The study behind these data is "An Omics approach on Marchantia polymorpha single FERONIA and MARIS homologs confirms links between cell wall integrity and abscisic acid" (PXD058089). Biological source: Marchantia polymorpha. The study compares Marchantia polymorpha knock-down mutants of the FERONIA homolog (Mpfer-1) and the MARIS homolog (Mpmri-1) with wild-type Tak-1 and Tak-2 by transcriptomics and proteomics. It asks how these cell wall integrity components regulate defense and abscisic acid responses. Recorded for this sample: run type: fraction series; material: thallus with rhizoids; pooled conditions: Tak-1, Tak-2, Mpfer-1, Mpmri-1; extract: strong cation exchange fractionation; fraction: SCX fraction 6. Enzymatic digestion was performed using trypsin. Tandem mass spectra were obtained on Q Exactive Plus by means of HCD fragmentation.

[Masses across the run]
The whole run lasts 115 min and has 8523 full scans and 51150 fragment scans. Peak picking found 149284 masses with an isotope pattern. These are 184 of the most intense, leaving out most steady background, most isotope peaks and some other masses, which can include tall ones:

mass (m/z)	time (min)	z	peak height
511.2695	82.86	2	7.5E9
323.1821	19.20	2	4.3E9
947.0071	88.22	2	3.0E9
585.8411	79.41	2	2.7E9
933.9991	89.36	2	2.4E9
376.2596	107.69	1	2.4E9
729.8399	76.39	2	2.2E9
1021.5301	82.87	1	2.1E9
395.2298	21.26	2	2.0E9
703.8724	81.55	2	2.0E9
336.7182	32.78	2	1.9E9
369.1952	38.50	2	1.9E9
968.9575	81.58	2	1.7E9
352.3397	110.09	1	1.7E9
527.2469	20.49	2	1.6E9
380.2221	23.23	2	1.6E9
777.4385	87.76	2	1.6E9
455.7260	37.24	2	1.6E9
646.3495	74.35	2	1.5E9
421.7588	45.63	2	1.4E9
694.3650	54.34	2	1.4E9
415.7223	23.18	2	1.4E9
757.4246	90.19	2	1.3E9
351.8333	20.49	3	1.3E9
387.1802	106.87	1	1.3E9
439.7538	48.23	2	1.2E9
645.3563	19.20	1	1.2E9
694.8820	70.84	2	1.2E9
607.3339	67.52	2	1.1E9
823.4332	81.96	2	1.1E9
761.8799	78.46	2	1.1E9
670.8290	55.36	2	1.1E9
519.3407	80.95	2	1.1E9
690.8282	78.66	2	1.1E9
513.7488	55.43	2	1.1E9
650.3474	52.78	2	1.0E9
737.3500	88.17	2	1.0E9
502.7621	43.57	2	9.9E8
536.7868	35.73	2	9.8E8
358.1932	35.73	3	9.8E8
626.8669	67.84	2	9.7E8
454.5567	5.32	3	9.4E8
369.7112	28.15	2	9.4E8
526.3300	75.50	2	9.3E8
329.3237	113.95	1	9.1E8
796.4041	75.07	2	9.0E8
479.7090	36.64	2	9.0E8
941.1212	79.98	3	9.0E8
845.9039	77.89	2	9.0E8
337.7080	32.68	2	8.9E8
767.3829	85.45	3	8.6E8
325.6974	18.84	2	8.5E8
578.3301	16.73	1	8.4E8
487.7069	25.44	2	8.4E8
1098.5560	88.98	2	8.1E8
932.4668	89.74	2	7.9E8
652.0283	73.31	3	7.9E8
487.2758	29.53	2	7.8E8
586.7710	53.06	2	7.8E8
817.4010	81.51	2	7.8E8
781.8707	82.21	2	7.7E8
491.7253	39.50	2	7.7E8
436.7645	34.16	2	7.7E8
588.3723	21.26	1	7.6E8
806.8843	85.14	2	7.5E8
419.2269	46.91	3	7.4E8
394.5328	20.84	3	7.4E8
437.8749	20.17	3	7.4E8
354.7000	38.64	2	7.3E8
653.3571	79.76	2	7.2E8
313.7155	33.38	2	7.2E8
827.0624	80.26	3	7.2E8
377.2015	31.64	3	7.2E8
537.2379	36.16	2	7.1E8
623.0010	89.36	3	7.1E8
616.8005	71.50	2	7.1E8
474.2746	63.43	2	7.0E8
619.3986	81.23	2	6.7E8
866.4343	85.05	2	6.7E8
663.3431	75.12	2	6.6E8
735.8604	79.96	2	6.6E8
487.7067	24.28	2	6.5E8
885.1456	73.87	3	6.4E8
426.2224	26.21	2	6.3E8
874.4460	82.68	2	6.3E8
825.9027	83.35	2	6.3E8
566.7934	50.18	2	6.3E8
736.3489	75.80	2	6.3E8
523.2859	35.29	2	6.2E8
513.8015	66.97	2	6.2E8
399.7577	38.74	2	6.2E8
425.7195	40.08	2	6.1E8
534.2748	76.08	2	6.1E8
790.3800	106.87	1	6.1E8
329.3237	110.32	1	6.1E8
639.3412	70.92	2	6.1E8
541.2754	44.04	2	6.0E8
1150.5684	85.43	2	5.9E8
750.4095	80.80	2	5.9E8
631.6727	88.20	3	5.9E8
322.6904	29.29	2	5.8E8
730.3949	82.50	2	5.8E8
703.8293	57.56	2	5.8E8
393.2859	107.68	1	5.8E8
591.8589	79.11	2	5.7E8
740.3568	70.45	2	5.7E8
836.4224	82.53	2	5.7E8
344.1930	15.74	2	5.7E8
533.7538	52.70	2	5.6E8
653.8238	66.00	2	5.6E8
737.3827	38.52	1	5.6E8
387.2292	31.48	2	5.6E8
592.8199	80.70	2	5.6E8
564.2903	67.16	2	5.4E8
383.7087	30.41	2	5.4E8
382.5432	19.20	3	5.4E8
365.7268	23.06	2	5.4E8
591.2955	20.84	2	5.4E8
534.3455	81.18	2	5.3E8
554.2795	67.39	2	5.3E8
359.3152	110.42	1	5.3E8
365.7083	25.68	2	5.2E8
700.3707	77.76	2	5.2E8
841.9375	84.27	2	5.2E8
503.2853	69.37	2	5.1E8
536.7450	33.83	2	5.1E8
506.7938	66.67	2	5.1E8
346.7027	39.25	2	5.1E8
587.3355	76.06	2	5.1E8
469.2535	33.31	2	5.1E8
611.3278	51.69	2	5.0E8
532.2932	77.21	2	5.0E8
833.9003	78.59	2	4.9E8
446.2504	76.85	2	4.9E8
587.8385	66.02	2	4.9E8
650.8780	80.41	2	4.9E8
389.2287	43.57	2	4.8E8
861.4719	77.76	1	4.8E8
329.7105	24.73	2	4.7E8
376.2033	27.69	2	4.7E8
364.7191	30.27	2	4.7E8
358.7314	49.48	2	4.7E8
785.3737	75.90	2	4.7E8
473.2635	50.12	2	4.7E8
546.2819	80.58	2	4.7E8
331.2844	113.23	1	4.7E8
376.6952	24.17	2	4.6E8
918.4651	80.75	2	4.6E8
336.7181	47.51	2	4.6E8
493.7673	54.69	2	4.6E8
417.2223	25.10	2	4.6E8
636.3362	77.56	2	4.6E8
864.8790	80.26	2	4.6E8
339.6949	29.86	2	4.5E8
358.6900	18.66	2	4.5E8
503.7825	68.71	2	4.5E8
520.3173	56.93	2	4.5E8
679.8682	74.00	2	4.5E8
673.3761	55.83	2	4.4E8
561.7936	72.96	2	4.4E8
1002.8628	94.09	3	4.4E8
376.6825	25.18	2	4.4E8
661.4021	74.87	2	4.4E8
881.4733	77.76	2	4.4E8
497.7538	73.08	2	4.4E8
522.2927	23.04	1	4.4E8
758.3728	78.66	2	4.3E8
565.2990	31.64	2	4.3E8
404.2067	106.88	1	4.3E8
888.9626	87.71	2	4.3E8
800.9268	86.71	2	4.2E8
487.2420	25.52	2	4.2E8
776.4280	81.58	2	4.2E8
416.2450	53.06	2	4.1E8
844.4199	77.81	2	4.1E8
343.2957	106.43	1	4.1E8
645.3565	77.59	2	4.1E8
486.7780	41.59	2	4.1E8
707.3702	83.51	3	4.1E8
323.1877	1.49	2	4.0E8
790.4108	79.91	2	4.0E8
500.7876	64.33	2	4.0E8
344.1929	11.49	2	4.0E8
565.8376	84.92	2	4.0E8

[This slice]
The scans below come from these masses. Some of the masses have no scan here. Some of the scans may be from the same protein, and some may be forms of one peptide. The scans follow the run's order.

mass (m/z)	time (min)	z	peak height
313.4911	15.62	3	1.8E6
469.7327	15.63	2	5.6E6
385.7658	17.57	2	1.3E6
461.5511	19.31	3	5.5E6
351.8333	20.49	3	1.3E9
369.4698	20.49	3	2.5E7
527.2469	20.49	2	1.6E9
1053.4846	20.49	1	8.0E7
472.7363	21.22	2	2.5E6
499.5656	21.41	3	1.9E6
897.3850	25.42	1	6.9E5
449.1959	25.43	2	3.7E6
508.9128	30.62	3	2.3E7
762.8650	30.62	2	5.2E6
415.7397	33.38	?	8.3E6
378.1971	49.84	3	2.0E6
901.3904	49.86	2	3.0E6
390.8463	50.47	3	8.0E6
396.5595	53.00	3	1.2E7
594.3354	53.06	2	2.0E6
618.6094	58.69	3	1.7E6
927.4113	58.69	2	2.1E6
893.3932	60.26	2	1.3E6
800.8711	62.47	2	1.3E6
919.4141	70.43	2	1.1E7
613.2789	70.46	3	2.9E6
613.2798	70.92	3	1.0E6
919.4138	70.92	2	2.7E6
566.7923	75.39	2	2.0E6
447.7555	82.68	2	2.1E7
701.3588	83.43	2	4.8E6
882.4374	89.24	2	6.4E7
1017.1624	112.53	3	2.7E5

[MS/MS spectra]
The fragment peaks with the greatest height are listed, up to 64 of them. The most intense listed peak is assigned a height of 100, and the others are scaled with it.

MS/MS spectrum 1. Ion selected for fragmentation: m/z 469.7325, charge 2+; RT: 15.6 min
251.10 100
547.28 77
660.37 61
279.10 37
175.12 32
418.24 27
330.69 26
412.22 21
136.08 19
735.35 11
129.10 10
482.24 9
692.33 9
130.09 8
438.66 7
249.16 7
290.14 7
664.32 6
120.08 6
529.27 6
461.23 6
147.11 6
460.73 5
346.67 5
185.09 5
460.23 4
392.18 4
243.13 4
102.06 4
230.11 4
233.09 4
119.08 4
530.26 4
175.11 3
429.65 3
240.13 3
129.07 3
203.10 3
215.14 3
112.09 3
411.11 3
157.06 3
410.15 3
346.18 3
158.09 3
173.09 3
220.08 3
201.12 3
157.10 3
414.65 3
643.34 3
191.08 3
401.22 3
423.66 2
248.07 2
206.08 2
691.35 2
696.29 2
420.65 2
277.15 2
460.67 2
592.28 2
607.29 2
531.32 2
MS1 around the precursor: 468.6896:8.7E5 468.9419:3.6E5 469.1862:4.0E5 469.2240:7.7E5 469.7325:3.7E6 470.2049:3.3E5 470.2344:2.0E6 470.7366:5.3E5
Fragment annotation: 175.12 (y1 +R), 290.14 (y2 +D), 418.24 (y3 +K), 547.28 (y4 +E), 660.37 (y5 +I), 330.69 (y5^2+), 412.22 (y6^2+ +Y), 279.10 (b2 +DY), 392.18 (b3 +I), 158.09 (y1-NH3), 529.27 (y4-H2O), 530.26 (y4-NH3), 643.34 (y5-NH3), 251.10 (a2), 460.73 (parent-H2O^2+), 215.14 (int. IE-CO), 243.13 (int. IE), 249.16 (int. YI-CO), 277.15 (int. YI), 102.06 (immonium E), 112.09 (immonium R-NH3), 136.08 (immonium Y)
Match: DYIEKDR
Confidence: 99%
Next best: none
Protein: Ribulose bisphosphate carboxylase large chain (rbcL, P06292)

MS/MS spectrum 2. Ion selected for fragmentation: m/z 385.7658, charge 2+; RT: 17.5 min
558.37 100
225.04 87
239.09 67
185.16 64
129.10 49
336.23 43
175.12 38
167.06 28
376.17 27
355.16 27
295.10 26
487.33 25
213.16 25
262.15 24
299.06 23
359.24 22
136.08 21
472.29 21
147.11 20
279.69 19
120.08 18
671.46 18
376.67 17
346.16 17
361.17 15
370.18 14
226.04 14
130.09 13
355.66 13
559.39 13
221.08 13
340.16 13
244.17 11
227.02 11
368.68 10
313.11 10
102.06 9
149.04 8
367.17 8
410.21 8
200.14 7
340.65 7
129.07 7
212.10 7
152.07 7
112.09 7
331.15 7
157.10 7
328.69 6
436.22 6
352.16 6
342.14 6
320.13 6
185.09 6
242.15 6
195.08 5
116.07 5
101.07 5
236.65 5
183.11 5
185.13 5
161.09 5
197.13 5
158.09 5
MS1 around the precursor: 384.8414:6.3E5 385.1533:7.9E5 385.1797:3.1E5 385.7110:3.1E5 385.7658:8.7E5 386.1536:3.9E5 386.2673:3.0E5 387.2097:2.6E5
Fragment annotation: 175.12 (y1 +R), 359.24 (y3 +AL), 487.33 (y4 +K), 558.37 (y5 +A), 279.69 (y5^2+), 671.46 (y6 +L), 336.23 (y6^2+), 213.16 (b2 +VL), 158.09 (y1-NH3), 185.16 (a2), 112.09 (immonium R-NH3)
Match: VLAKALR
Confidence: 99%
Next best: none
Protein: Ribulose bisphosphate carboxylase large chain (rbcL, P06292)

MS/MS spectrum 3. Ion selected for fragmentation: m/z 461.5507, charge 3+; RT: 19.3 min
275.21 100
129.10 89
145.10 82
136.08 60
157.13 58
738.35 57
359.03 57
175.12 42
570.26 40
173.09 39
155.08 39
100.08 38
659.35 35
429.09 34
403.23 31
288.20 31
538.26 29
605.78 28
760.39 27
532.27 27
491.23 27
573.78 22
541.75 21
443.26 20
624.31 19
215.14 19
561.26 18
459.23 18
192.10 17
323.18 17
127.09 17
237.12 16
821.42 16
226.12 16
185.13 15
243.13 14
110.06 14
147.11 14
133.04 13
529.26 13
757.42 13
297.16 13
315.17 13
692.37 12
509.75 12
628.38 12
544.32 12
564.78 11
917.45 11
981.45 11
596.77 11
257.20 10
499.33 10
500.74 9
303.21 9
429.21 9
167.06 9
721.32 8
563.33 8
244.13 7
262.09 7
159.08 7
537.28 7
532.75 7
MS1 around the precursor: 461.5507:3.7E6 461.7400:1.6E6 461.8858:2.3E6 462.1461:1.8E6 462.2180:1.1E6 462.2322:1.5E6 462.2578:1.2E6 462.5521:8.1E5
Fragment annotation: 175.12 (y1 +R), 303.21 (y2 +K), 563.33 (y4 +M(ox)L), 692.37 (y5 +E), 821.42 (y6 +E), 981.45 (y7 +C(cam)), 491.23 (y7^2+), 541.75 (y8^2+ +T), 570.26 (y9^2+ +G), 605.78 (y10^2+ +A), 173.09 (b2 +AT), 244.13 (b3 +A), 499.33 (y4-CH4SO), 628.38 (y5-CH4SO), 757.42 (y6-CH4SO), 917.45 (y7-CH4SO), 459.23 (y7-CH4SO^2+), 509.75 (y8-CH4SO^2+), 532.75 (y8-H2O^2+), 538.26 (y9-CH4SO^2+), 561.26 (y9-H2O^2+), 573.78 (y10-CH4SO^2+), 596.77 (y10-H2O^2+), 155.08 (b2-H2O), 226.12 (b3-H2O), 145.10 (a2), 133.04 (immonium C(cam))
Match: ATAGTC(cam)EEM(ox)LKR
Confidence: 99%
Next best: none
Protein: Ribulose bisphosphate carboxylase large chain (rbcL, P06292)

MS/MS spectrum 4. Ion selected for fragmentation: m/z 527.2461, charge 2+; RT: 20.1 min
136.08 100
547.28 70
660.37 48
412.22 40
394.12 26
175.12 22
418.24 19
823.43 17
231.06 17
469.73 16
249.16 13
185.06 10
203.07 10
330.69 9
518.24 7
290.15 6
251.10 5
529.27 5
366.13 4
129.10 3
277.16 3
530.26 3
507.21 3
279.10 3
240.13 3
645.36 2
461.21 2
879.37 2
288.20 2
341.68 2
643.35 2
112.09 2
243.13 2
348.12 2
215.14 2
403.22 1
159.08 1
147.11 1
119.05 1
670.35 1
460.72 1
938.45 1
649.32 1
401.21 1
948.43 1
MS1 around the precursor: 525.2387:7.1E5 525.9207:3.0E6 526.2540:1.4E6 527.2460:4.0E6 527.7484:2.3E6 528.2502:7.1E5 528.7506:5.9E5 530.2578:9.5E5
Compared with scan 1, this peptide measures about 115.03 Da heavier. Shared peaks include that scan's y1, y2, y3, y4, y5, y5^2+ and y6^2+. Moved by the same mass: that scan's b2 to 394.12 (b3 here), b3 to 507.21 (b4 here).
Fragment annotation: 175.12 (y1 +R), 290.15 (y2 +D), 418.24 (y3 +K), 547.28 (y4 +E), 660.37 (y5 +I), 330.69 (y5^2+), 823.43 (y6 +Y), 412.22 (y6^2+), 938.45 (y7 +D), 469.73 (y7^2+), 231.06 (b2 +DD), 394.12 (b3 +Y), 507.21 (b4 +I), 879.37 (b7 +EKD), 401.21 (y3-NH3), 529.27 (y4-H2O), 530.26 (y4-NH3), 643.35 (y5-NH3), 460.72 (y7-H2O^2+), 203.07 (a2), 366.13 (a3), 518.24 (parent-H2O^2+), 215.14 (int. IE-CO), 243.13 (int. IE), 249.16 (int. YI-CO), 251.10 (int. DY-CO), 277.16 (int. YI), 279.10 (int. DY), 112.09 (immonium R-NH3), 136.08 (immonium Y)
Match: DDYIEKDR
Confidence: 99%
Next best: none
Protein: Ribulose bisphosphate carboxylase large chain (rbcL, P06292)

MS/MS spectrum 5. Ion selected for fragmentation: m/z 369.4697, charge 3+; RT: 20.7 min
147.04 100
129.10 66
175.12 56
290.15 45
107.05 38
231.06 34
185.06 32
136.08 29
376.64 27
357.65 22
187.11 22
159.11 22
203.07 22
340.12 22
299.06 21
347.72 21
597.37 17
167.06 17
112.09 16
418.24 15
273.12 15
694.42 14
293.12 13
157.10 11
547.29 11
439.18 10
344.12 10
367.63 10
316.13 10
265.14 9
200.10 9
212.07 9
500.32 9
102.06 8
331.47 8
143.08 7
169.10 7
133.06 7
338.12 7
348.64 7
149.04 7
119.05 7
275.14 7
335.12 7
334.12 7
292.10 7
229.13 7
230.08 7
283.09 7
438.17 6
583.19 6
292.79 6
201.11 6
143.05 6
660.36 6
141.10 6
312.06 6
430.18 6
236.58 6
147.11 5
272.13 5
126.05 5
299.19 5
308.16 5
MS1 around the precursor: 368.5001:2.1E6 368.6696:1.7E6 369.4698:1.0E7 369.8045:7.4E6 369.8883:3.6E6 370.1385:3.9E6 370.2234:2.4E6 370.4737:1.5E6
Fragment annotation: none
Match: unidentified

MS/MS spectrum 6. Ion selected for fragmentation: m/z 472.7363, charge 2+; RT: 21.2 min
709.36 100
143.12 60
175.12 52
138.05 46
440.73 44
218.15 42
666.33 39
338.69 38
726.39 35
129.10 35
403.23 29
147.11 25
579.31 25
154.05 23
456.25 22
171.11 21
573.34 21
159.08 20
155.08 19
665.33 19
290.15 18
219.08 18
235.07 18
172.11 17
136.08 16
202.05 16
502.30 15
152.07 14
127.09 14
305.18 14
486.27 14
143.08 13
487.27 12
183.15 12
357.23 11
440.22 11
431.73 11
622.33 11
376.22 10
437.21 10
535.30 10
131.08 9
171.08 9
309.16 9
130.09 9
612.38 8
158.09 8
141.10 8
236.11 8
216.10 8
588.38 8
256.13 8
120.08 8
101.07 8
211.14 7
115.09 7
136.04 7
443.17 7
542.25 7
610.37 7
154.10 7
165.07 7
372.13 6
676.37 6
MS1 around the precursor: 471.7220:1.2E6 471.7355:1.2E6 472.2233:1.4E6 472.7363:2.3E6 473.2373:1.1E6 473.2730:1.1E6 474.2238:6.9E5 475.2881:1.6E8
Fragment annotation: 175.12 (y1 +R), 290.15 (y2 +D), 403.23 (y3 +I), 502.30 (y4 +V), 573.34 (y5 +A), 726.39 (y6 +H(ox)), 437.21 (y7^2+ +M(ox)), 219.08 (b2 +AM(ox)), 372.13 (b3 +H(ox)), 443.17 (b4 +A), 542.25 (b5 +V), 158.09 (y1-NH3), 709.36 (y6-NH3), 155.08 (b2-CH4SO), 440.73 (parent-CH4SO^2+)
Match: AM(ox)H(ox)AVIDR
Confidence: 90%
Next best: none
Protein: Ribulose bisphosphate carboxylase large chain (rbcL, P06292)

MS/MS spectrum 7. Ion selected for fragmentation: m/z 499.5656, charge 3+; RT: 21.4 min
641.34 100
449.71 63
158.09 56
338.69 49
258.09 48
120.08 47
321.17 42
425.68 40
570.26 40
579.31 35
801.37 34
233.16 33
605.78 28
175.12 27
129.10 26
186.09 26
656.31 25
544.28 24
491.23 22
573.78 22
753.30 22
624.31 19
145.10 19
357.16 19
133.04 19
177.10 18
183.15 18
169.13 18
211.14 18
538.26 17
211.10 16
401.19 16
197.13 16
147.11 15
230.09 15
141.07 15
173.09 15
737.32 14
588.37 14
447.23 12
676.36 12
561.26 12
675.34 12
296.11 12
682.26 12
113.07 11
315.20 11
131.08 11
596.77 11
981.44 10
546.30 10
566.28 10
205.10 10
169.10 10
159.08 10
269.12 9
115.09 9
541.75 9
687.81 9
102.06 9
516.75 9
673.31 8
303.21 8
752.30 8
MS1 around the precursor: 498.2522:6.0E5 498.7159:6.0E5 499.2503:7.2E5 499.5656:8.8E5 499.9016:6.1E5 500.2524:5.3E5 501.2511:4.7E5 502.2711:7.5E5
Against scan 3, this peptide measures about 114.04 Da heavier. Recurring here: that scan's y1, y2, y7, y7^2+, y8^2+, y9^2+ and y10^2+.
Fragment annotation: 175.12 (y1 +R), 303.21 (y2 +K), 981.44 (y7), 491.23 (y7^2+), 541.75 (y8^2+ +T), 570.26 (y9^2+ +G), 605.78 (y10^2+ +A), 656.31 (y11^2+ +T), 186.09 (b2 +NA), 538.26 (y9-CH4SO^2+), 561.26 (y9-H2O^2+), 573.78 (y10-CH4SO^2+), 596.77 (y10-H2O^2+), 624.31 (y11-CH4SO^2+), 269.12 (b3-H2O), 158.09 (a2), 102.06 (immonium E), 133.04 (immonium C(cam))
Match: NATAGTC(cam)EEM(ox)LKR
Confidence: 99%
Next best: none
Protein: Ribulose bisphosphate carboxylase large chain (rbcL, P06292)

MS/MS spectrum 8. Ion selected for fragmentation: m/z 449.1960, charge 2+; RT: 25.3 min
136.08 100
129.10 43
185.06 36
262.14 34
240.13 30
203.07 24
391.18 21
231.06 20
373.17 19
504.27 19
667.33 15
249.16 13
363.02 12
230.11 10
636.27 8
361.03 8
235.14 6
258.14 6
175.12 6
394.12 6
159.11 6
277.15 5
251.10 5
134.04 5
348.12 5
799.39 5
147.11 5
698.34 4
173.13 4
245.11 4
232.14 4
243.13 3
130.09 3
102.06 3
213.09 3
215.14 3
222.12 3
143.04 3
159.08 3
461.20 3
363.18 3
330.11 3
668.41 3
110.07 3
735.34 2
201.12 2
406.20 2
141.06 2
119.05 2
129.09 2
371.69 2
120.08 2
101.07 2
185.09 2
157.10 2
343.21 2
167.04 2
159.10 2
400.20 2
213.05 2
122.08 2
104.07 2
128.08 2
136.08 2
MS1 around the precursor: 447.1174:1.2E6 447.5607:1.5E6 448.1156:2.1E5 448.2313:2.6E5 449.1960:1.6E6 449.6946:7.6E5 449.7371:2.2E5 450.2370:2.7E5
Against scan 4, this peptide measures about 156.10 Da lighter. The peaks in common include that scan's b2 and b3. Moved by the same mass: that scan's y2 to 134.04 (y1 here), y3 to 262.14 (y2 here), y4 to 391.18 (y3 here), y5 to 504.27 (y4 here), y6 to 667.33 (y5 here).
Fragment annotation: 134.04 (y1 +D), 262.14 (y2 +K), 391.18 (y3 +E), 504.27 (y4 +I), 667.33 (y5 +Y), 231.06 (b2 +DD), 394.12 (b3 +Y), 245.11 (y2-NH3), 373.17 (y3-H2O), 213.05 (b2-H2O), 203.07 (a2), 215.14 (int. IE-CO), 240.13 (int. EK-H2O), 243.13 (int. IE), 249.16 (int. YI-CO), 258.14 (int. EK), 277.15 (int. YI), 406.20 (int. YIE), 102.06 (immonium E), 136.08 (immonium Y)
Match: DDYIEKD
Confidence: 98%
Next best: none
Protein: Ribulose bisphosphate carboxylase large chain (rbcL, P06292)

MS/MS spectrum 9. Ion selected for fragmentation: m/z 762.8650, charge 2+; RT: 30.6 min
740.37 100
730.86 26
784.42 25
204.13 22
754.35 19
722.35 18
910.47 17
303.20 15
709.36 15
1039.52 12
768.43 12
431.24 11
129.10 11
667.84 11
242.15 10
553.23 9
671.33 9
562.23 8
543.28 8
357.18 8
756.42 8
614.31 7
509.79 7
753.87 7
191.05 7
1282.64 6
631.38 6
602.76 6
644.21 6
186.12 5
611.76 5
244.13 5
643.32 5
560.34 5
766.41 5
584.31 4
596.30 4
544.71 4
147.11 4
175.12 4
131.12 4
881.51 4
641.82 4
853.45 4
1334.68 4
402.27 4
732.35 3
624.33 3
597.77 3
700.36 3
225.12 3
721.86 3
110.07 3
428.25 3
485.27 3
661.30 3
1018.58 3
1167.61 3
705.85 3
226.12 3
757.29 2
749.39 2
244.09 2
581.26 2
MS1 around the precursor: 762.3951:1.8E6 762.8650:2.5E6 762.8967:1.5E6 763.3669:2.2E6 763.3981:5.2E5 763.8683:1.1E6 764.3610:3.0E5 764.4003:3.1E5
Fragment annotation: 147.11 (y1 +K), 204.13 (y2 +G), 303.20 (y3 +V), 402.27 (y4 +V), 560.34 (y6 +GT), 631.38 (y7 +A), 768.43 (y8 +H), 881.51 (y9 +I), 1018.58 (y10 +H), 509.79 (y10^2+), 624.33 (y13^2+ +GGD), 1334.68 (y14 +S), 667.84 (y14^2+), 191.05 (b1 +(carb)-M(ox)), 644.21 (b6), 757.29 (b7 +I), 562.23 (b11^2+), 611.76 (b12^2+ +V), 661.30 (b13^2+ +V), 129.10 (y1-H2O), 186.12 (y2-H2O), 553.23 (b11-H2O^2+), 602.76 (b12-H2O^2+), 730.86 (parent-CH4SO^2+), 754.35 (parent-NH3^2+), 110.07 (immonium H)
Match: (carb)-M(ox)SGGDHIHAGTVVGK
Confidence: 90%
Next best: none
Protein: Ribulose bisphosphate carboxylase large chain (rbcL, P06292)

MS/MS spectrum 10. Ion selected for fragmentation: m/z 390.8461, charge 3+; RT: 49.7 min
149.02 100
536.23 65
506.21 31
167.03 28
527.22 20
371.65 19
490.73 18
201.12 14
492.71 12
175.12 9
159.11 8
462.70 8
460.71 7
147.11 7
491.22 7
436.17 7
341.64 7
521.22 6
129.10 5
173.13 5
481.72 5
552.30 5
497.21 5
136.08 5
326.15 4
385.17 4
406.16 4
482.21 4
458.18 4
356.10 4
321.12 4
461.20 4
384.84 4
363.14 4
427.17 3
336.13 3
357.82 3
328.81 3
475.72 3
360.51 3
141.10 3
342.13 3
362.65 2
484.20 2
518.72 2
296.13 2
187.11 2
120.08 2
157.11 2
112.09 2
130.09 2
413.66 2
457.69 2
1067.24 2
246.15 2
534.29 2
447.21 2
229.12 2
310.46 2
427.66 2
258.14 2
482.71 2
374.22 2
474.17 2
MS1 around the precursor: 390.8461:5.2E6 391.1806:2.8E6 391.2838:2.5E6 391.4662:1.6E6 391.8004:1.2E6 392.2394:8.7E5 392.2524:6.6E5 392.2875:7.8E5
Fragment annotation: none
Match: unassigned

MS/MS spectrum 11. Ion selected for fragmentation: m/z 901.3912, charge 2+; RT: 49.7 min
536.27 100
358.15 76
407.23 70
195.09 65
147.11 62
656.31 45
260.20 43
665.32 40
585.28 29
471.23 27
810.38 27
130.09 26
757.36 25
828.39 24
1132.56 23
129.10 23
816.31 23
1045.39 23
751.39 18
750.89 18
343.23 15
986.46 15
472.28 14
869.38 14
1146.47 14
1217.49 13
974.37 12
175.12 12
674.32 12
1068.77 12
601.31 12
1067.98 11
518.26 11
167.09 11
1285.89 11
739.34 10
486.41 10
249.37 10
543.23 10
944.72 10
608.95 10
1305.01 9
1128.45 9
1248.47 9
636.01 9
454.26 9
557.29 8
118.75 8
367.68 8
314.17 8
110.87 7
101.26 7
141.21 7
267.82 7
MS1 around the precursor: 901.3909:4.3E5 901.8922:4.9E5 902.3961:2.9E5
Fragment annotation: 147.11 (y1 +K), 260.20 (y2 +L), 407.23 (y3 +M(ox)), 536.27 (y4 +E), 665.32 (y5 +E), 816.31 (y6 +C(triox)), 974.37 (y8 +GT), 1146.47 (y10 +TA), 1217.49 (y11 +A), 195.09 (b2 +GH), 358.15 (b3 +Y), 471.23 (b4 +L), 585.28 (b5 +N), 656.31 (b6 +A), 757.36 (b7 +T), 828.39 (b8 +A), 986.46 (b10 +GT), 129.10 (y1-H2O), 130.09 (y1-NH3), 343.23 (y3-CH4SO), 518.26 (y4-H2O), 601.31 (y5-CH4SO), 1128.45 (y10-H2O), 739.34 (b7-H2O), 810.38 (b8-H2O), 167.09 (a2)
Match: GHYLNATAGTC(triox)EEM(ox)LK
Confidence: 90%
Next best: none
Protein: Ribulose bisphosphate carboxylase large chain (rbcL, P06292)

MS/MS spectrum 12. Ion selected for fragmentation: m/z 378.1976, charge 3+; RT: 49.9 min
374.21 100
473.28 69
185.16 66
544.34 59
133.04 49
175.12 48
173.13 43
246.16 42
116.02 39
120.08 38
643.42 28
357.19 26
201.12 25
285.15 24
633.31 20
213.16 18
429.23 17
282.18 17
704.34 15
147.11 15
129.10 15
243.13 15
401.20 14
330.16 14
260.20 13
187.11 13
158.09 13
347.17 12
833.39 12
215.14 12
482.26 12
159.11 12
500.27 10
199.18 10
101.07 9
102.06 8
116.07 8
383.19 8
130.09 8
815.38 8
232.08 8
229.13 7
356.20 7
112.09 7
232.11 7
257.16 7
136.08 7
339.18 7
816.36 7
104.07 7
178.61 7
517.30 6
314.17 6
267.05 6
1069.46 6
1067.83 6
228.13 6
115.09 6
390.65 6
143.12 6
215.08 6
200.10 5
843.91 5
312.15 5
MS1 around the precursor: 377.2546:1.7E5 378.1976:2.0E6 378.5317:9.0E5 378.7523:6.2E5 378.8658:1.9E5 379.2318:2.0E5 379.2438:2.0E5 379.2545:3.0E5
Fragment annotation: 175.12 (y1 +R), 246.16 (y2 +A), 374.21 (y3 +Q), 473.28 (y4 +V), 633.31 (y5 +C(cam)), 704.34 (y6 +A), 833.39 (y7 +E), 187.11 (b2 +VS), 429.23 (b4 +LE), 500.27 (b5 +A), 158.09 (y1-NH3), 229.13 (y2-NH3), 356.20 (y3-H2O), 357.19 (y3-NH3), 815.38 (y7-H2O), 816.36 (y7-NH3), 282.18 (b3-H2O), 482.26 (b5-H2O), 159.11 (a2), 312.15 (int. SLE-H2O), 314.17 (int. LEA), 330.16 (int. SLE), 401.20 (int. SLEA), 101.07 (immonium Q), 102.06 (immonium E), 112.09 (immonium R-NH3), 133.04 (immonium C(cam))
Match: VSLEAC(cam)VQAR
Confidence: 99%
Next best: none
Protein: Ribulose bisphosphate carboxylase large chain (rbcL, P06292)

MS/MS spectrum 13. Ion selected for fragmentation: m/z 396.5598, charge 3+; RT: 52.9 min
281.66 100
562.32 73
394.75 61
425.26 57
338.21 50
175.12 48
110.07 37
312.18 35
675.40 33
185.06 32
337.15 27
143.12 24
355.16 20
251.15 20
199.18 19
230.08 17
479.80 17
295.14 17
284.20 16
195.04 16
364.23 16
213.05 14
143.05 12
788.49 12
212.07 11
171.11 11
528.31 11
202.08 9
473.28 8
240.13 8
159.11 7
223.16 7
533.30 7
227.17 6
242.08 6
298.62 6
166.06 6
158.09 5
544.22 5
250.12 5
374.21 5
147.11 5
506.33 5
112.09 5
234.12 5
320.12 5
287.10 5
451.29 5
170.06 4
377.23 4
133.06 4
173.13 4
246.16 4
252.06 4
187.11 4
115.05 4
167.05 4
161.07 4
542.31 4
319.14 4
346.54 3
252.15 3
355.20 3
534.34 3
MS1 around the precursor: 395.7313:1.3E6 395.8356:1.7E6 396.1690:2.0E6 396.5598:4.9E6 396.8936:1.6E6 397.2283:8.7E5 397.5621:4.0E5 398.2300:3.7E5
Fragment annotation: 175.12 (y1 +R), 312.18 (y2 +H), 425.26 (y3 +I), 562.32 (y4 +H), 281.66 (y4^2+), 675.40 (y5 +L), 338.21 (y5^2+), 788.49 (y6 +L), 394.75 (y6^2+), 451.29 (y7^2+ +L), 479.80 (y8^2+ +G), 230.08 (b2 +DN), 287.10 (b3 +G), 158.09 (y1-NH3), 528.31 (y9-NH3^2+), 212.07 (b2-H2O), 213.05 (b2-NH3), 202.08 (a2), 143.12 (int. GL-CO), 171.11 (int. GL), 199.18 (int. LL-CO), 223.16 (int. LH-CO), 227.17 (int. LL), 251.15 (int. LH), 284.20 (int. GLL), 364.23 (int. LLH), 110.07 (immonium H), 112.09 (immonium R-NH3)
Match: DNGLLLHIHR
Confidence: 99%
Next best: none
Protein: Ribulose bisphosphate carboxylase large chain (rbcL, P06292)

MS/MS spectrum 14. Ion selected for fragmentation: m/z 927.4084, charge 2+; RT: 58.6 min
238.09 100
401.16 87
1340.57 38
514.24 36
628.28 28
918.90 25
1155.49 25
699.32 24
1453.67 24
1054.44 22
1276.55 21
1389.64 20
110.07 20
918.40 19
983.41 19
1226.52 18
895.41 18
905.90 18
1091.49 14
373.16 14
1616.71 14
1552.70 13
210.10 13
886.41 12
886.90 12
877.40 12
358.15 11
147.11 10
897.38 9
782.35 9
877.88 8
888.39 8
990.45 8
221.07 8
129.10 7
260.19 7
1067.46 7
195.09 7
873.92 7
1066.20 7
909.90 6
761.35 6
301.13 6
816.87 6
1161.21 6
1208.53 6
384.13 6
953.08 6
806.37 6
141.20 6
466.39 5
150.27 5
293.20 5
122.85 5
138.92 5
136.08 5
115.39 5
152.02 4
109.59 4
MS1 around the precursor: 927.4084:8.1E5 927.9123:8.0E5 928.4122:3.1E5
Fragment annotation: 147.11 (y1 +K), 260.19 (y2 +L), 983.41 (y8), 1054.44 (y9 +A), 1155.49 (y10 +T), 1226.52 (y11 +A), 1340.57 (y12 +N), 1453.67 (y13 +L), 1616.71 (y14 +Y), 877.40 (y15^2+ +H), 238.09 (b2 +(carb)-GH), 401.16 (b3 +Y), 514.24 (b4 +L), 628.28 (b5 +N), 699.32 (b6 +A), 129.10 (y1-H2O), 761.35 (y6-CH4SO), 990.45 (y9-CH4SO), 1208.53 (y11-H2O), 782.35 (b7-H2O), 210.10 (a2), 373.16 (a3), 895.41 (parent-CH4SO^2+), 918.40 (parent-H2O^2+), 918.90 (parent-NH3^2+), 301.13 (int. HY), 110.07 (immonium H), 136.08 (immonium Y)
Match: (carb)-GHYLNATAGTC(cam)EEM(ox)LK
Confidence: 90%
Next best: none
Protein: Ribulose bisphosphate carboxylase large chain (rbcL, P06292)

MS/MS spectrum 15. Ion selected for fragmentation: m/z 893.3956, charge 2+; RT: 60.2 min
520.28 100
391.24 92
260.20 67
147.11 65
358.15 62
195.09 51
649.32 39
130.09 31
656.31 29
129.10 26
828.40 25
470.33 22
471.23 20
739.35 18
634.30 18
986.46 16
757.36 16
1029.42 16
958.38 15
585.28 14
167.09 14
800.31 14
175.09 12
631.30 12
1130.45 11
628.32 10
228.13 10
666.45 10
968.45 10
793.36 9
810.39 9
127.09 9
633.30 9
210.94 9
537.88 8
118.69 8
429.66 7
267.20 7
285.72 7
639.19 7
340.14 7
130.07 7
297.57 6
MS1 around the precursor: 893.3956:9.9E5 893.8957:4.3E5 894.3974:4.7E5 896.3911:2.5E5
Relative to scan 11, the neutral mass is about 15.99 Da lighter. Shared peaks include scan 11's b4, b5, b6, b7, b8, b10, y1 and y2. Shifted by that mass: scan 11's y3 to 391.24, y4 to 520.28, y5 to 649.32, y6 to 800.31, y8 to 958.38.
Fragment annotation: 147.11 (y1 +K), 260.20 (y2 +L), 391.24 (y3 +M), 520.28 (y4 +E), 649.32 (y5 +E), 800.31 (y6 +C(triox)), 958.38 (y8 +GT), 1029.42 (y9 +A), 195.09 (b2 +GH), 358.15 (b3 +Y), 471.23 (b4 +L), 585.28 (b5 +N), 656.31 (b6 +A), 757.36 (b7 +T), 828.40 (b8 +A), 986.46 (b10 +GT), 129.10 (y1-H2O), 130.09 (y1-NH3), 631.30 (y5-H2O), 340.14 (b3-H2O), 739.35 (b7-H2O), 810.39 (b8-H2O), 968.45 (b10-H2O), 167.09 (a2), 628.32 (a6), 228.13 (int. LN)
Match: GHYLNATAGTC(triox)EEMLK
Confidence: 90%
Next best: none
Protein: Ribulose bisphosphate carboxylase large chain (rbcL, P06292)

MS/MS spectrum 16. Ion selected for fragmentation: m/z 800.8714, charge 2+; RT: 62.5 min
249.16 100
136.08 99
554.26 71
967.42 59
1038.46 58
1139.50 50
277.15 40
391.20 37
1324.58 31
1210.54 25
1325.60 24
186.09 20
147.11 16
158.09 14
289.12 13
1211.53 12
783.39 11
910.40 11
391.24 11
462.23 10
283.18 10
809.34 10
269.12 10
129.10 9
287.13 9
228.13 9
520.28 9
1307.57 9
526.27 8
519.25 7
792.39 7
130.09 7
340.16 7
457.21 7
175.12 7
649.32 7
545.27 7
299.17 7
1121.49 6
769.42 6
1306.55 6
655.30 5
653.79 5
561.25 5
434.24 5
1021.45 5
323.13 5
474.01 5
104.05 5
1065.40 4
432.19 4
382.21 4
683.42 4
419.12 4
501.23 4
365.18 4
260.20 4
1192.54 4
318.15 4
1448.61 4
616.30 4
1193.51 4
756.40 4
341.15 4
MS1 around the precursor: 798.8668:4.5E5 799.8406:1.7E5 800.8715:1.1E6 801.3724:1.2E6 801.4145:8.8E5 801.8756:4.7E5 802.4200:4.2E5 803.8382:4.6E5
Relative to scan 15, the neutral mass is about 185.05 Da lighter. Shared peaks include that scan's y1, y2, y3, y4 and y5.
Fragment annotation: 147.11 (y1 +K), 260.20 (y2 +L), 391.24 (y3 +M), 520.28 (y4 +E), 649.32 (y5 +E), 809.34 (y6 +C(cam)), 910.40 (y7 +T), 967.42 (y8 +G), 1038.46 (y9 +A), 1139.50 (y10 +T), 1210.54 (y11 +A), 1324.58 (y12 +N), 277.15 (b2 +YL), 391.20 (b3 +N), 462.23 (b4 +A), 129.10 (y1-H2O), 130.09 (y1-NH3), 1121.49 (y10-H2O), 561.25 (y10-H2O^2+), 1192.54 (y11-H2O), 1193.51 (y11-NH3), 1307.57 (y12-NH3), 653.79 (y12-H2O^2+), 545.27 (b5-H2O), 616.30 (b6-H2O), 249.16 (a2), 434.24 (a4), 158.09 (int. NA-CO), 186.09 (int. NA), 228.13 (int. LN), 269.12 (int. NAT-H2O), 287.13 (int. NAT), 299.17 (int. LNA), 419.12 (int. C(cam)EE), 104.05 (immonium M), 136.08 (immonium Y)
Match: YLNATAGTC(cam)EEMLK
Confidence: 99%
Next best: none
Protein: Ribulose bisphosphate carboxylase large chain (rbcL, P06292)

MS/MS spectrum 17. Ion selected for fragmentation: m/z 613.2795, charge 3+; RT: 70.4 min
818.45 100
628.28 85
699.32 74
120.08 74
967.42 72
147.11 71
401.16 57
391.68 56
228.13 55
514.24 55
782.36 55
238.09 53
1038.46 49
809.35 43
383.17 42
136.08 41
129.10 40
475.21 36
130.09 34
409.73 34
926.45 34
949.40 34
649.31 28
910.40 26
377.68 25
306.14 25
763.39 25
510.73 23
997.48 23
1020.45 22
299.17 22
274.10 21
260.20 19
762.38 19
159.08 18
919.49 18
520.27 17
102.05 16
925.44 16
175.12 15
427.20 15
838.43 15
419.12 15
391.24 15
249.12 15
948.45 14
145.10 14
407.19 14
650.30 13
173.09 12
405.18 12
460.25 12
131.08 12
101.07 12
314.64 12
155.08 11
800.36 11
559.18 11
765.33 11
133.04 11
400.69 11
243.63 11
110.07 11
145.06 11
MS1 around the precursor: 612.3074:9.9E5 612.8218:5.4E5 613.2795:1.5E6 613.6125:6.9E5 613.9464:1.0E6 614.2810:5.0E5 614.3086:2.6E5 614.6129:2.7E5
Compared with scan 14, this peptide measures about 15.99 Da lighter. The peaks in common include scan 14's b2, b3, b4, b5, b6, y1 and y2. Moved by the same mass: that scan's y8 to 967.42, y9 to 1038.46.
Fragment annotation: 147.11 (y1 +K), 260.20 (y2 +L), 391.24 (y3 +M), 520.27 (y4 +E), 649.31 (y5 +E), 809.35 (y6 +C(cam)), 405.18 (y6^2+), 910.40 (y7 +T), 967.42 (y8 +G), 1038.46 (y9 +A), 238.09 (b2 +(carb)-GH), 401.16 (b3 +Y), 514.24 (b4 +L), 628.28 (b5 +N), 314.64 (b5^2+), 699.32 (b6 +A), 800.36 (b7 +T), 400.69 (b7^2+), 129.10 (y1-H2O), 130.09 (y1-NH3), 949.40 (y8-H2O), 475.21 (y8-H2O^2+), 1020.45 (y9-H2O), 510.73 (y9-H2O^2+), 782.36 (b7-H2O), 391.68 (b7-H2O^2+), 427.20 (b8-H2O^2+), 131.08 (int. GT-CO), 145.10 (int. AT-CO), 155.08 (int. AT-H2O), 159.08 (int. GT), 173.09 (int. AT), 228.13 (int. LN), 299.17 (int. LNA), 419.12 (int. C(cam)EE), 102.05 (immonium E), 110.07 (immonium H), 133.04 (immonium C(cam)), 136.08 (immonium Y)
Match: (carb)-GHYLNATAGTC(cam)EEMLK
Confidence: 90%
Next best: none
Protein: Ribulose bisphosphate carboxylase large chain (rbcL, P06292)

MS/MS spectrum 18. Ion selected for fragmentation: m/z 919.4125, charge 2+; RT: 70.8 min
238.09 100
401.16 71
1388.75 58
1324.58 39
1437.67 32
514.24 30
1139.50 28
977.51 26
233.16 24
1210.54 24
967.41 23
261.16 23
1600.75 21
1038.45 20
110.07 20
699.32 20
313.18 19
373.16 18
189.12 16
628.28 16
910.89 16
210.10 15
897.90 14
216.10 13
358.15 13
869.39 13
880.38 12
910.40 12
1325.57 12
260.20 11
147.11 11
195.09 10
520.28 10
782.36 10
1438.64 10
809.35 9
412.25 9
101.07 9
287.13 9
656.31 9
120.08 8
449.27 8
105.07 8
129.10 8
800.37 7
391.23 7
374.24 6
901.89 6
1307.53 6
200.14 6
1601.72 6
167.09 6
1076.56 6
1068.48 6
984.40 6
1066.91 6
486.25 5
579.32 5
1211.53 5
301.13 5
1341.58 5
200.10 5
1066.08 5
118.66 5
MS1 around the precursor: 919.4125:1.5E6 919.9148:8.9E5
Same neutral mass as scan 17, at another charge and at about the same time. The peaks in common include that scan's b7, y1, y2, y3, y4, y6, y7 and y8.
Fragment annotation: 147.11 (y1 +K), 260.20 (y2 +L), 391.23 (y3 +M), 520.28 (y4 +E), 809.35 (y6 +C(cam)E), 910.40 (y7 +T), 967.41 (y8 +G), 1139.50 (y10 +TA), 1210.54 (y11 +A), 1324.58 (y12 +N), 1437.67 (y13 +L), 869.39 (y15^2+ +HY), 238.09 (b2 +(carb)-GH), 401.16 (b3 +Y), 514.24 (b4 +L), 628.28 (b5 +N), 699.32 (b6 +A), 800.37 (b7 +T), 129.10 (y1-H2O), 210.10 (a2), 373.16 (a3), 486.25 (a4), 910.89 (parent-NH3^2+), 287.13 (int. NAT), 301.13 (int. HY), 110.07 (immonium H)
Match: (carb)-GHYLNATAGTC(cam)EEMLK
Confidence: 90%
Next best: none
Protein: Ribulose bisphosphate carboxylase large chain (rbcL, P06292)

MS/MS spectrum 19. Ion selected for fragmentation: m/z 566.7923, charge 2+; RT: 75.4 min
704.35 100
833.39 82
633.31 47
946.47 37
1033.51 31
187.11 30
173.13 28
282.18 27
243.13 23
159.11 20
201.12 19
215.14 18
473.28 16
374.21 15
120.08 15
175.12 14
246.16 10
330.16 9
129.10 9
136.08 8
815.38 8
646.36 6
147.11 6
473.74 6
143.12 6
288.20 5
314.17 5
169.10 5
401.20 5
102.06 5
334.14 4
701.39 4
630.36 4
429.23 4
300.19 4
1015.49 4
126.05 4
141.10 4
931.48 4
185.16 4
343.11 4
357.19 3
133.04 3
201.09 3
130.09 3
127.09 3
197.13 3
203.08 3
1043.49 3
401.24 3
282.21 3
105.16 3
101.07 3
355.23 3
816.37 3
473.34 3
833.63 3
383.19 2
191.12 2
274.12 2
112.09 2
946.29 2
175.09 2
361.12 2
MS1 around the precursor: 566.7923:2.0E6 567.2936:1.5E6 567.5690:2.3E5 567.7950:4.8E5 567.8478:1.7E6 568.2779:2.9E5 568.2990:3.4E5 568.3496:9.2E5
The same neutral mass as scan 12, at another charge, but 26 min later. Recurring here: scan 12's b4, y1, y2, y3, y4, y5, y6 and y7.
Fragment annotation: 175.12 (y1 +R), 246.16 (y2 +A), 374.21 (y3 +Q), 473.28 (y4 +V), 633.31 (y5 +C(cam)), 704.35 (y6 +A), 833.39 (y7 +E), 946.47 (y8 +L), 473.74 (y8^2+), 1033.51 (y9 +S), 187.11 (b2 +VS), 300.19 (b3 +L), 429.23 (b4 +E), 357.19 (y3-NH3), 815.38 (y7-H2O), 816.37 (y7-NH3), 1015.49 (y9-H2O), 169.10 (b2-H2O), 282.18 (b3-H2O), 159.11 (a2), 173.13 (int. SL-CO), 201.09 (int. EA), 201.12 (int. SL), 215.14 (int. LE-CO), 243.13 (int. LE), 314.17 (int. LEA), 330.16 (int. SLE), 343.11 (int. EAC(cam)-H2O), 361.12 (int. EAC(cam)), 401.20 (int. SLEA), 101.07 (immonium Q), 102.06 (immonium E), 112.09 (immonium R-NH3), 133.04 (immonium C(cam))
Match: VSLEAC(cam)VQAR
Confidence: 99%
Next best: none
Protein: Ribulose bisphosphate carboxylase large chain (rbcL, P06292)

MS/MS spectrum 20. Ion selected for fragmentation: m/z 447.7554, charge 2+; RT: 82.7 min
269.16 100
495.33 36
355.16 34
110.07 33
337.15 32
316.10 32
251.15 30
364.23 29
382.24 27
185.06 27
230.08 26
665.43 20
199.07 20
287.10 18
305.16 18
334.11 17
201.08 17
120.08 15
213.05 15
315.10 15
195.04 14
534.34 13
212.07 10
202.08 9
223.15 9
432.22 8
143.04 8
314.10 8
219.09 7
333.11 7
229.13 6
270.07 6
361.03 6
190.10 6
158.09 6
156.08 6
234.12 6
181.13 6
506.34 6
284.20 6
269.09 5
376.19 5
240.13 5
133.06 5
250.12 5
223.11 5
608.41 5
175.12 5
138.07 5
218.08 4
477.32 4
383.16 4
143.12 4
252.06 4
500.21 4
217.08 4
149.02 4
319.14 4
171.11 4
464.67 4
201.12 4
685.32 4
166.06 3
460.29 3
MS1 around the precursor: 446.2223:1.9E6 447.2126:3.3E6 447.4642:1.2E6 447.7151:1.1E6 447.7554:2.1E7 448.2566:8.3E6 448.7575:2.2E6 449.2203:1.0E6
Against scan 13, this peptide measures about 293.16 Da lighter. Shared peaks include that scan's b2 and b3. Shifted by that mass: scan 13's y4 to 269.16 (y2 here), y5 to 382.24 (y3 here), y6 to 495.33 (y4 here).
Fragment annotation: 269.16 (y2 +HI), 382.24 (y3 +L), 495.33 (y4 +L), 608.41 (y5 +L), 665.43 (y6 +G), 230.08 (b2 +DN), 287.10 (b3 +G), 251.15 (y2-H2O), 364.23 (y3-H2O), 477.32 (y4-H2O), 212.07 (b2-H2O), 213.05 (b2-NH3), 269.09 (b3-H2O), 270.07 (b3-NH3), 383.16 (b4-NH3), 202.08 (a2), 284.20 (int. GLL), 110.07 (immonium H)
Match: DNGLLLHI
Confidence: 99%
Next best: none
Protein: Ribulose bisphosphate carboxylase large chain (rbcL, P06292)

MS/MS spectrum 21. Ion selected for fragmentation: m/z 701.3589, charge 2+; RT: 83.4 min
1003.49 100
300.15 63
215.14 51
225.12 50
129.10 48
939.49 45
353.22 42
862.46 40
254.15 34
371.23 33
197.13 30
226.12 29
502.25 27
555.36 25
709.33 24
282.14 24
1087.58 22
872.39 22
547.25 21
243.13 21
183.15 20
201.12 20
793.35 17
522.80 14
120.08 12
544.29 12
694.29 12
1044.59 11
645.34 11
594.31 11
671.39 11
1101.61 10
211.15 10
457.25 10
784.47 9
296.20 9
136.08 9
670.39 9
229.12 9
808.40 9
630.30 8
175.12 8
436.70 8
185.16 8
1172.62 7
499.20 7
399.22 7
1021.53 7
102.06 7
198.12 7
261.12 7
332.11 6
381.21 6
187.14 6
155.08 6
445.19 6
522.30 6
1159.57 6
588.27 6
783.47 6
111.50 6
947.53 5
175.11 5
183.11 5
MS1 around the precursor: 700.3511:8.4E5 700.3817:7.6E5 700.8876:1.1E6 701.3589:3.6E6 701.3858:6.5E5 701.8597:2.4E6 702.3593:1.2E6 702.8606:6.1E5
Fragment annotation: 547.25 (y4), 694.29 (y5 +M(ox)), 793.35 (y6 +V), 1003.49 (y8 +PI), 502.25 (y8^2+), 1159.57 (y10 +GV), 243.13 (b2 +EL), 300.15 (b3 +G), 399.22 (b4 +V), 939.49 (y8-CH4SO), 225.12 (b2-H2O), 282.14 (b3-H2O), 381.21 (b4-H2O), 102.06 (a1), 215.14 (a2), 371.23 (a4), 254.15 (int. GVP), 457.25 (int. PIVM(ox)), 499.20 (int. VM(ox)HD), 594.31 (int. PIVM(ox)H), 709.33 (int. PIVM(ox)HD), 136.08 (immonium Y)
Match: ELGVPIVM(ox)HDYL
Confidence: 99%
Next best: none
Protein: Ribulose bisphosphate carboxylase large chain (rbcL, P06292)

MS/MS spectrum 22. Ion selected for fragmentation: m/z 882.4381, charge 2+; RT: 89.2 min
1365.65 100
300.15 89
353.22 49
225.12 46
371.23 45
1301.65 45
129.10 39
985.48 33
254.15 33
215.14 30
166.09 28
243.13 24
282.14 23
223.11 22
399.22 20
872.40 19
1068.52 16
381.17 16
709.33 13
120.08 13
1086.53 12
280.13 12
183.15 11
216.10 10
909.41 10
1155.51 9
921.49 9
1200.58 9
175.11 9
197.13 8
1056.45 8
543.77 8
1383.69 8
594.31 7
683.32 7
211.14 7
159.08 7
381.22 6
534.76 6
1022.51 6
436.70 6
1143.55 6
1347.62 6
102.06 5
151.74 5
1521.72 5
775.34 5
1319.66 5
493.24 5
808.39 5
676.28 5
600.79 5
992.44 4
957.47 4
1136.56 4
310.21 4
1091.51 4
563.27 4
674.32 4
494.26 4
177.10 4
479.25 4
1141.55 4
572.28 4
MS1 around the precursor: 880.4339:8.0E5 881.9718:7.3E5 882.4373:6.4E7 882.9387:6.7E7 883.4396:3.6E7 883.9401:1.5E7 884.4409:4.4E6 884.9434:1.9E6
Relative to scan 21, this peptide measures about 362.16 Da heavier. Shared peaks include scan 21's b2, b3 and b4. Moved by the same mass, divided by the ion's charge: that scan's y4 to 909.41 (y8 here), y5 to 1056.45 (y9 here), y6 to 1155.51 (y10 here), y8 to 1365.65 (y12 here), y8^2+ to 683.32 (y12^2+ here).
Fragment annotation: 166.09 (y1 +F), 223.11 (y2 +G), 280.13 (y3 +G), 381.17 (y4 +T), 494.26 (y5 +L), 909.41 (y8 +HDY), 1056.45 (y9 +M(ox)), 1155.51 (y10 +V), 1365.65 (y12 +PI), 683.32 (y12^2+), 243.13 (b2 +EL), 300.15 (b3 +G), 399.22 (b4 +V), 1383.69 (b12), 992.44 (y9-CH4SO), 1091.51 (y10-CH4SO), 1301.65 (y12-CH4SO), 674.32 (y12-H2O^2+), 225.12 (b2-H2O), 282.14 (b3-H2O), 381.22 (b4-H2O), 102.06 (a1), 215.14 (a2), 371.23 (a4), 159.08 (int. TG), 183.15 (int. PI-CO), 197.13 (int. VP), 211.14 (int. PI), 216.10 (int. TGG), 254.15 (int. GVP), 310.21 (int. VPI), 594.31 (int. PIVM(ox)H), 709.33 (int. PIVM(ox)HD), 120.08 (immonium F)
Match: ELGVPIVM(ox)HDYLTGGF
Confidence: 99%
Next best: none
Protein: Ribulose bisphosphate carboxylase large chain (rbcL, P06292)

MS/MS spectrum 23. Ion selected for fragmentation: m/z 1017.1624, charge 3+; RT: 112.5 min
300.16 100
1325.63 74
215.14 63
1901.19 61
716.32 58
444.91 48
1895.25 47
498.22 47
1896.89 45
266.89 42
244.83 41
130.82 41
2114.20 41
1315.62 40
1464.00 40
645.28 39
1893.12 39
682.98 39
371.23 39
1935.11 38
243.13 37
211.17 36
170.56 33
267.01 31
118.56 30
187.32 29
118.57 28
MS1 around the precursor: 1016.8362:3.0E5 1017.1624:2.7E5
Fragment annotation: 498.22 (y3 +YC(cam)R), 645.28 (y4 +F), 716.32 (y5 +A), 1325.63 (y23^2+), 243.13 (b2 +EL), 300.16 (b3 +G), 215.14 (a2)
Match: ELGVPIVM(ox)HDYLTGGFTANTSLAFYC(cam)R at M+1
Confidence: 55%
Next best: none
Protein: Ribulose bisphosphate carboxylase large chain (rbcL, P06292), if the peptide is right

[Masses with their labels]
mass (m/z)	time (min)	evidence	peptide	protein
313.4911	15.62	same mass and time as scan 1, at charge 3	DYIEKDR	rbcL
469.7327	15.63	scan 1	DYIEKDR	rbcL
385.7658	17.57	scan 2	VLAKALR	rbcL
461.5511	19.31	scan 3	ATAGTC(cam)EEM(ox)LKR	rbcL
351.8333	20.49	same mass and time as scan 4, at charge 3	DDYIEKDR	rbcL
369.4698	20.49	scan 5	unlabelled	-
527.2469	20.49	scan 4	DDYIEKDR	rbcL
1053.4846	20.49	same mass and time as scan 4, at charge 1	DDYIEKDR	rbcL
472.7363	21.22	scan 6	AM(ox)H(ox)AVIDR	rbcL
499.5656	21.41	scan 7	NATAGTC(cam)EEM(ox)LKR	rbcL
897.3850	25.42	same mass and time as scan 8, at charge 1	DDYIEKD	rbcL
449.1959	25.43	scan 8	DDYIEKD	rbcL
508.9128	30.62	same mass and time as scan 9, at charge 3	(carb)-M(ox)SGGDHIHAGTVVGK	rbcL
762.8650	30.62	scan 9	(carb)-M(ox)SGGDHIHAGTVVGK	rbcL
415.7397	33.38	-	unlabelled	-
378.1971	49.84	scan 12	VSLEAC(cam)VQAR	rbcL
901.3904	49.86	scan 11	GHYLNATAGTC(triox)EEM(ox)LK	rbcL
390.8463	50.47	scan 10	unlabelled	-
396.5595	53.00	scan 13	DNGLLLHIHR	rbcL
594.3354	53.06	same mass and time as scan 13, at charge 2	DNGLLLHIHR	rbcL
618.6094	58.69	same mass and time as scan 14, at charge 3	(carb)-GHYLNATAGTC(cam)EEM(ox)LK	rbcL
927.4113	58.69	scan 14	(carb)-GHYLNATAGTC(cam)EEM(ox)LK	rbcL
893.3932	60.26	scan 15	GHYLNATAGTC(triox)EEMLK	rbcL
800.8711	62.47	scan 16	YLNATAGTC(cam)EEMLK	rbcL
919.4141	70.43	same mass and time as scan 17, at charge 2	(carb)-GHYLNATAGTC(cam)EEMLK	rbcL
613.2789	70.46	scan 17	(carb)-GHYLNATAGTC(cam)EEMLK	rbcL
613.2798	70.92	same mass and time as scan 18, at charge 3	(carb)-GHYLNATAGTC(cam)EEMLK	rbcL
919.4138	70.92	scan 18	(carb)-GHYLNATAGTC(cam)EEMLK	rbcL
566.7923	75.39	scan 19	VSLEAC(cam)VQAR	rbcL
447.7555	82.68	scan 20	DNGLLLHI	rbcL
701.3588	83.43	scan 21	ELGVPIVM(ox)HDYL	rbcL
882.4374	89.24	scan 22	ELGVPIVM(ox)HDYLTGGF	rbcL
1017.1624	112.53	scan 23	ELGVPIVM(ox)HDYLTGGFTANTSLAFYC(cam)R at M+1 (uncertain)	rbcL, if the peptide is right

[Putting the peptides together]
- Scans 1, 2, 3, 4, 6, 7, 8, 9, 11, 12, 13, 14, 15, 16, 17, 18, 19, 20, 21 and 22: 15 peptides of Ribulose bisphosphate carboxylase large chain (rbcL, P06292). These scans cover residues 237-253, 259-274, 286-303, 313-334, 351-358 and 422-431 of its 475 residues. Scan 23 may belong here too.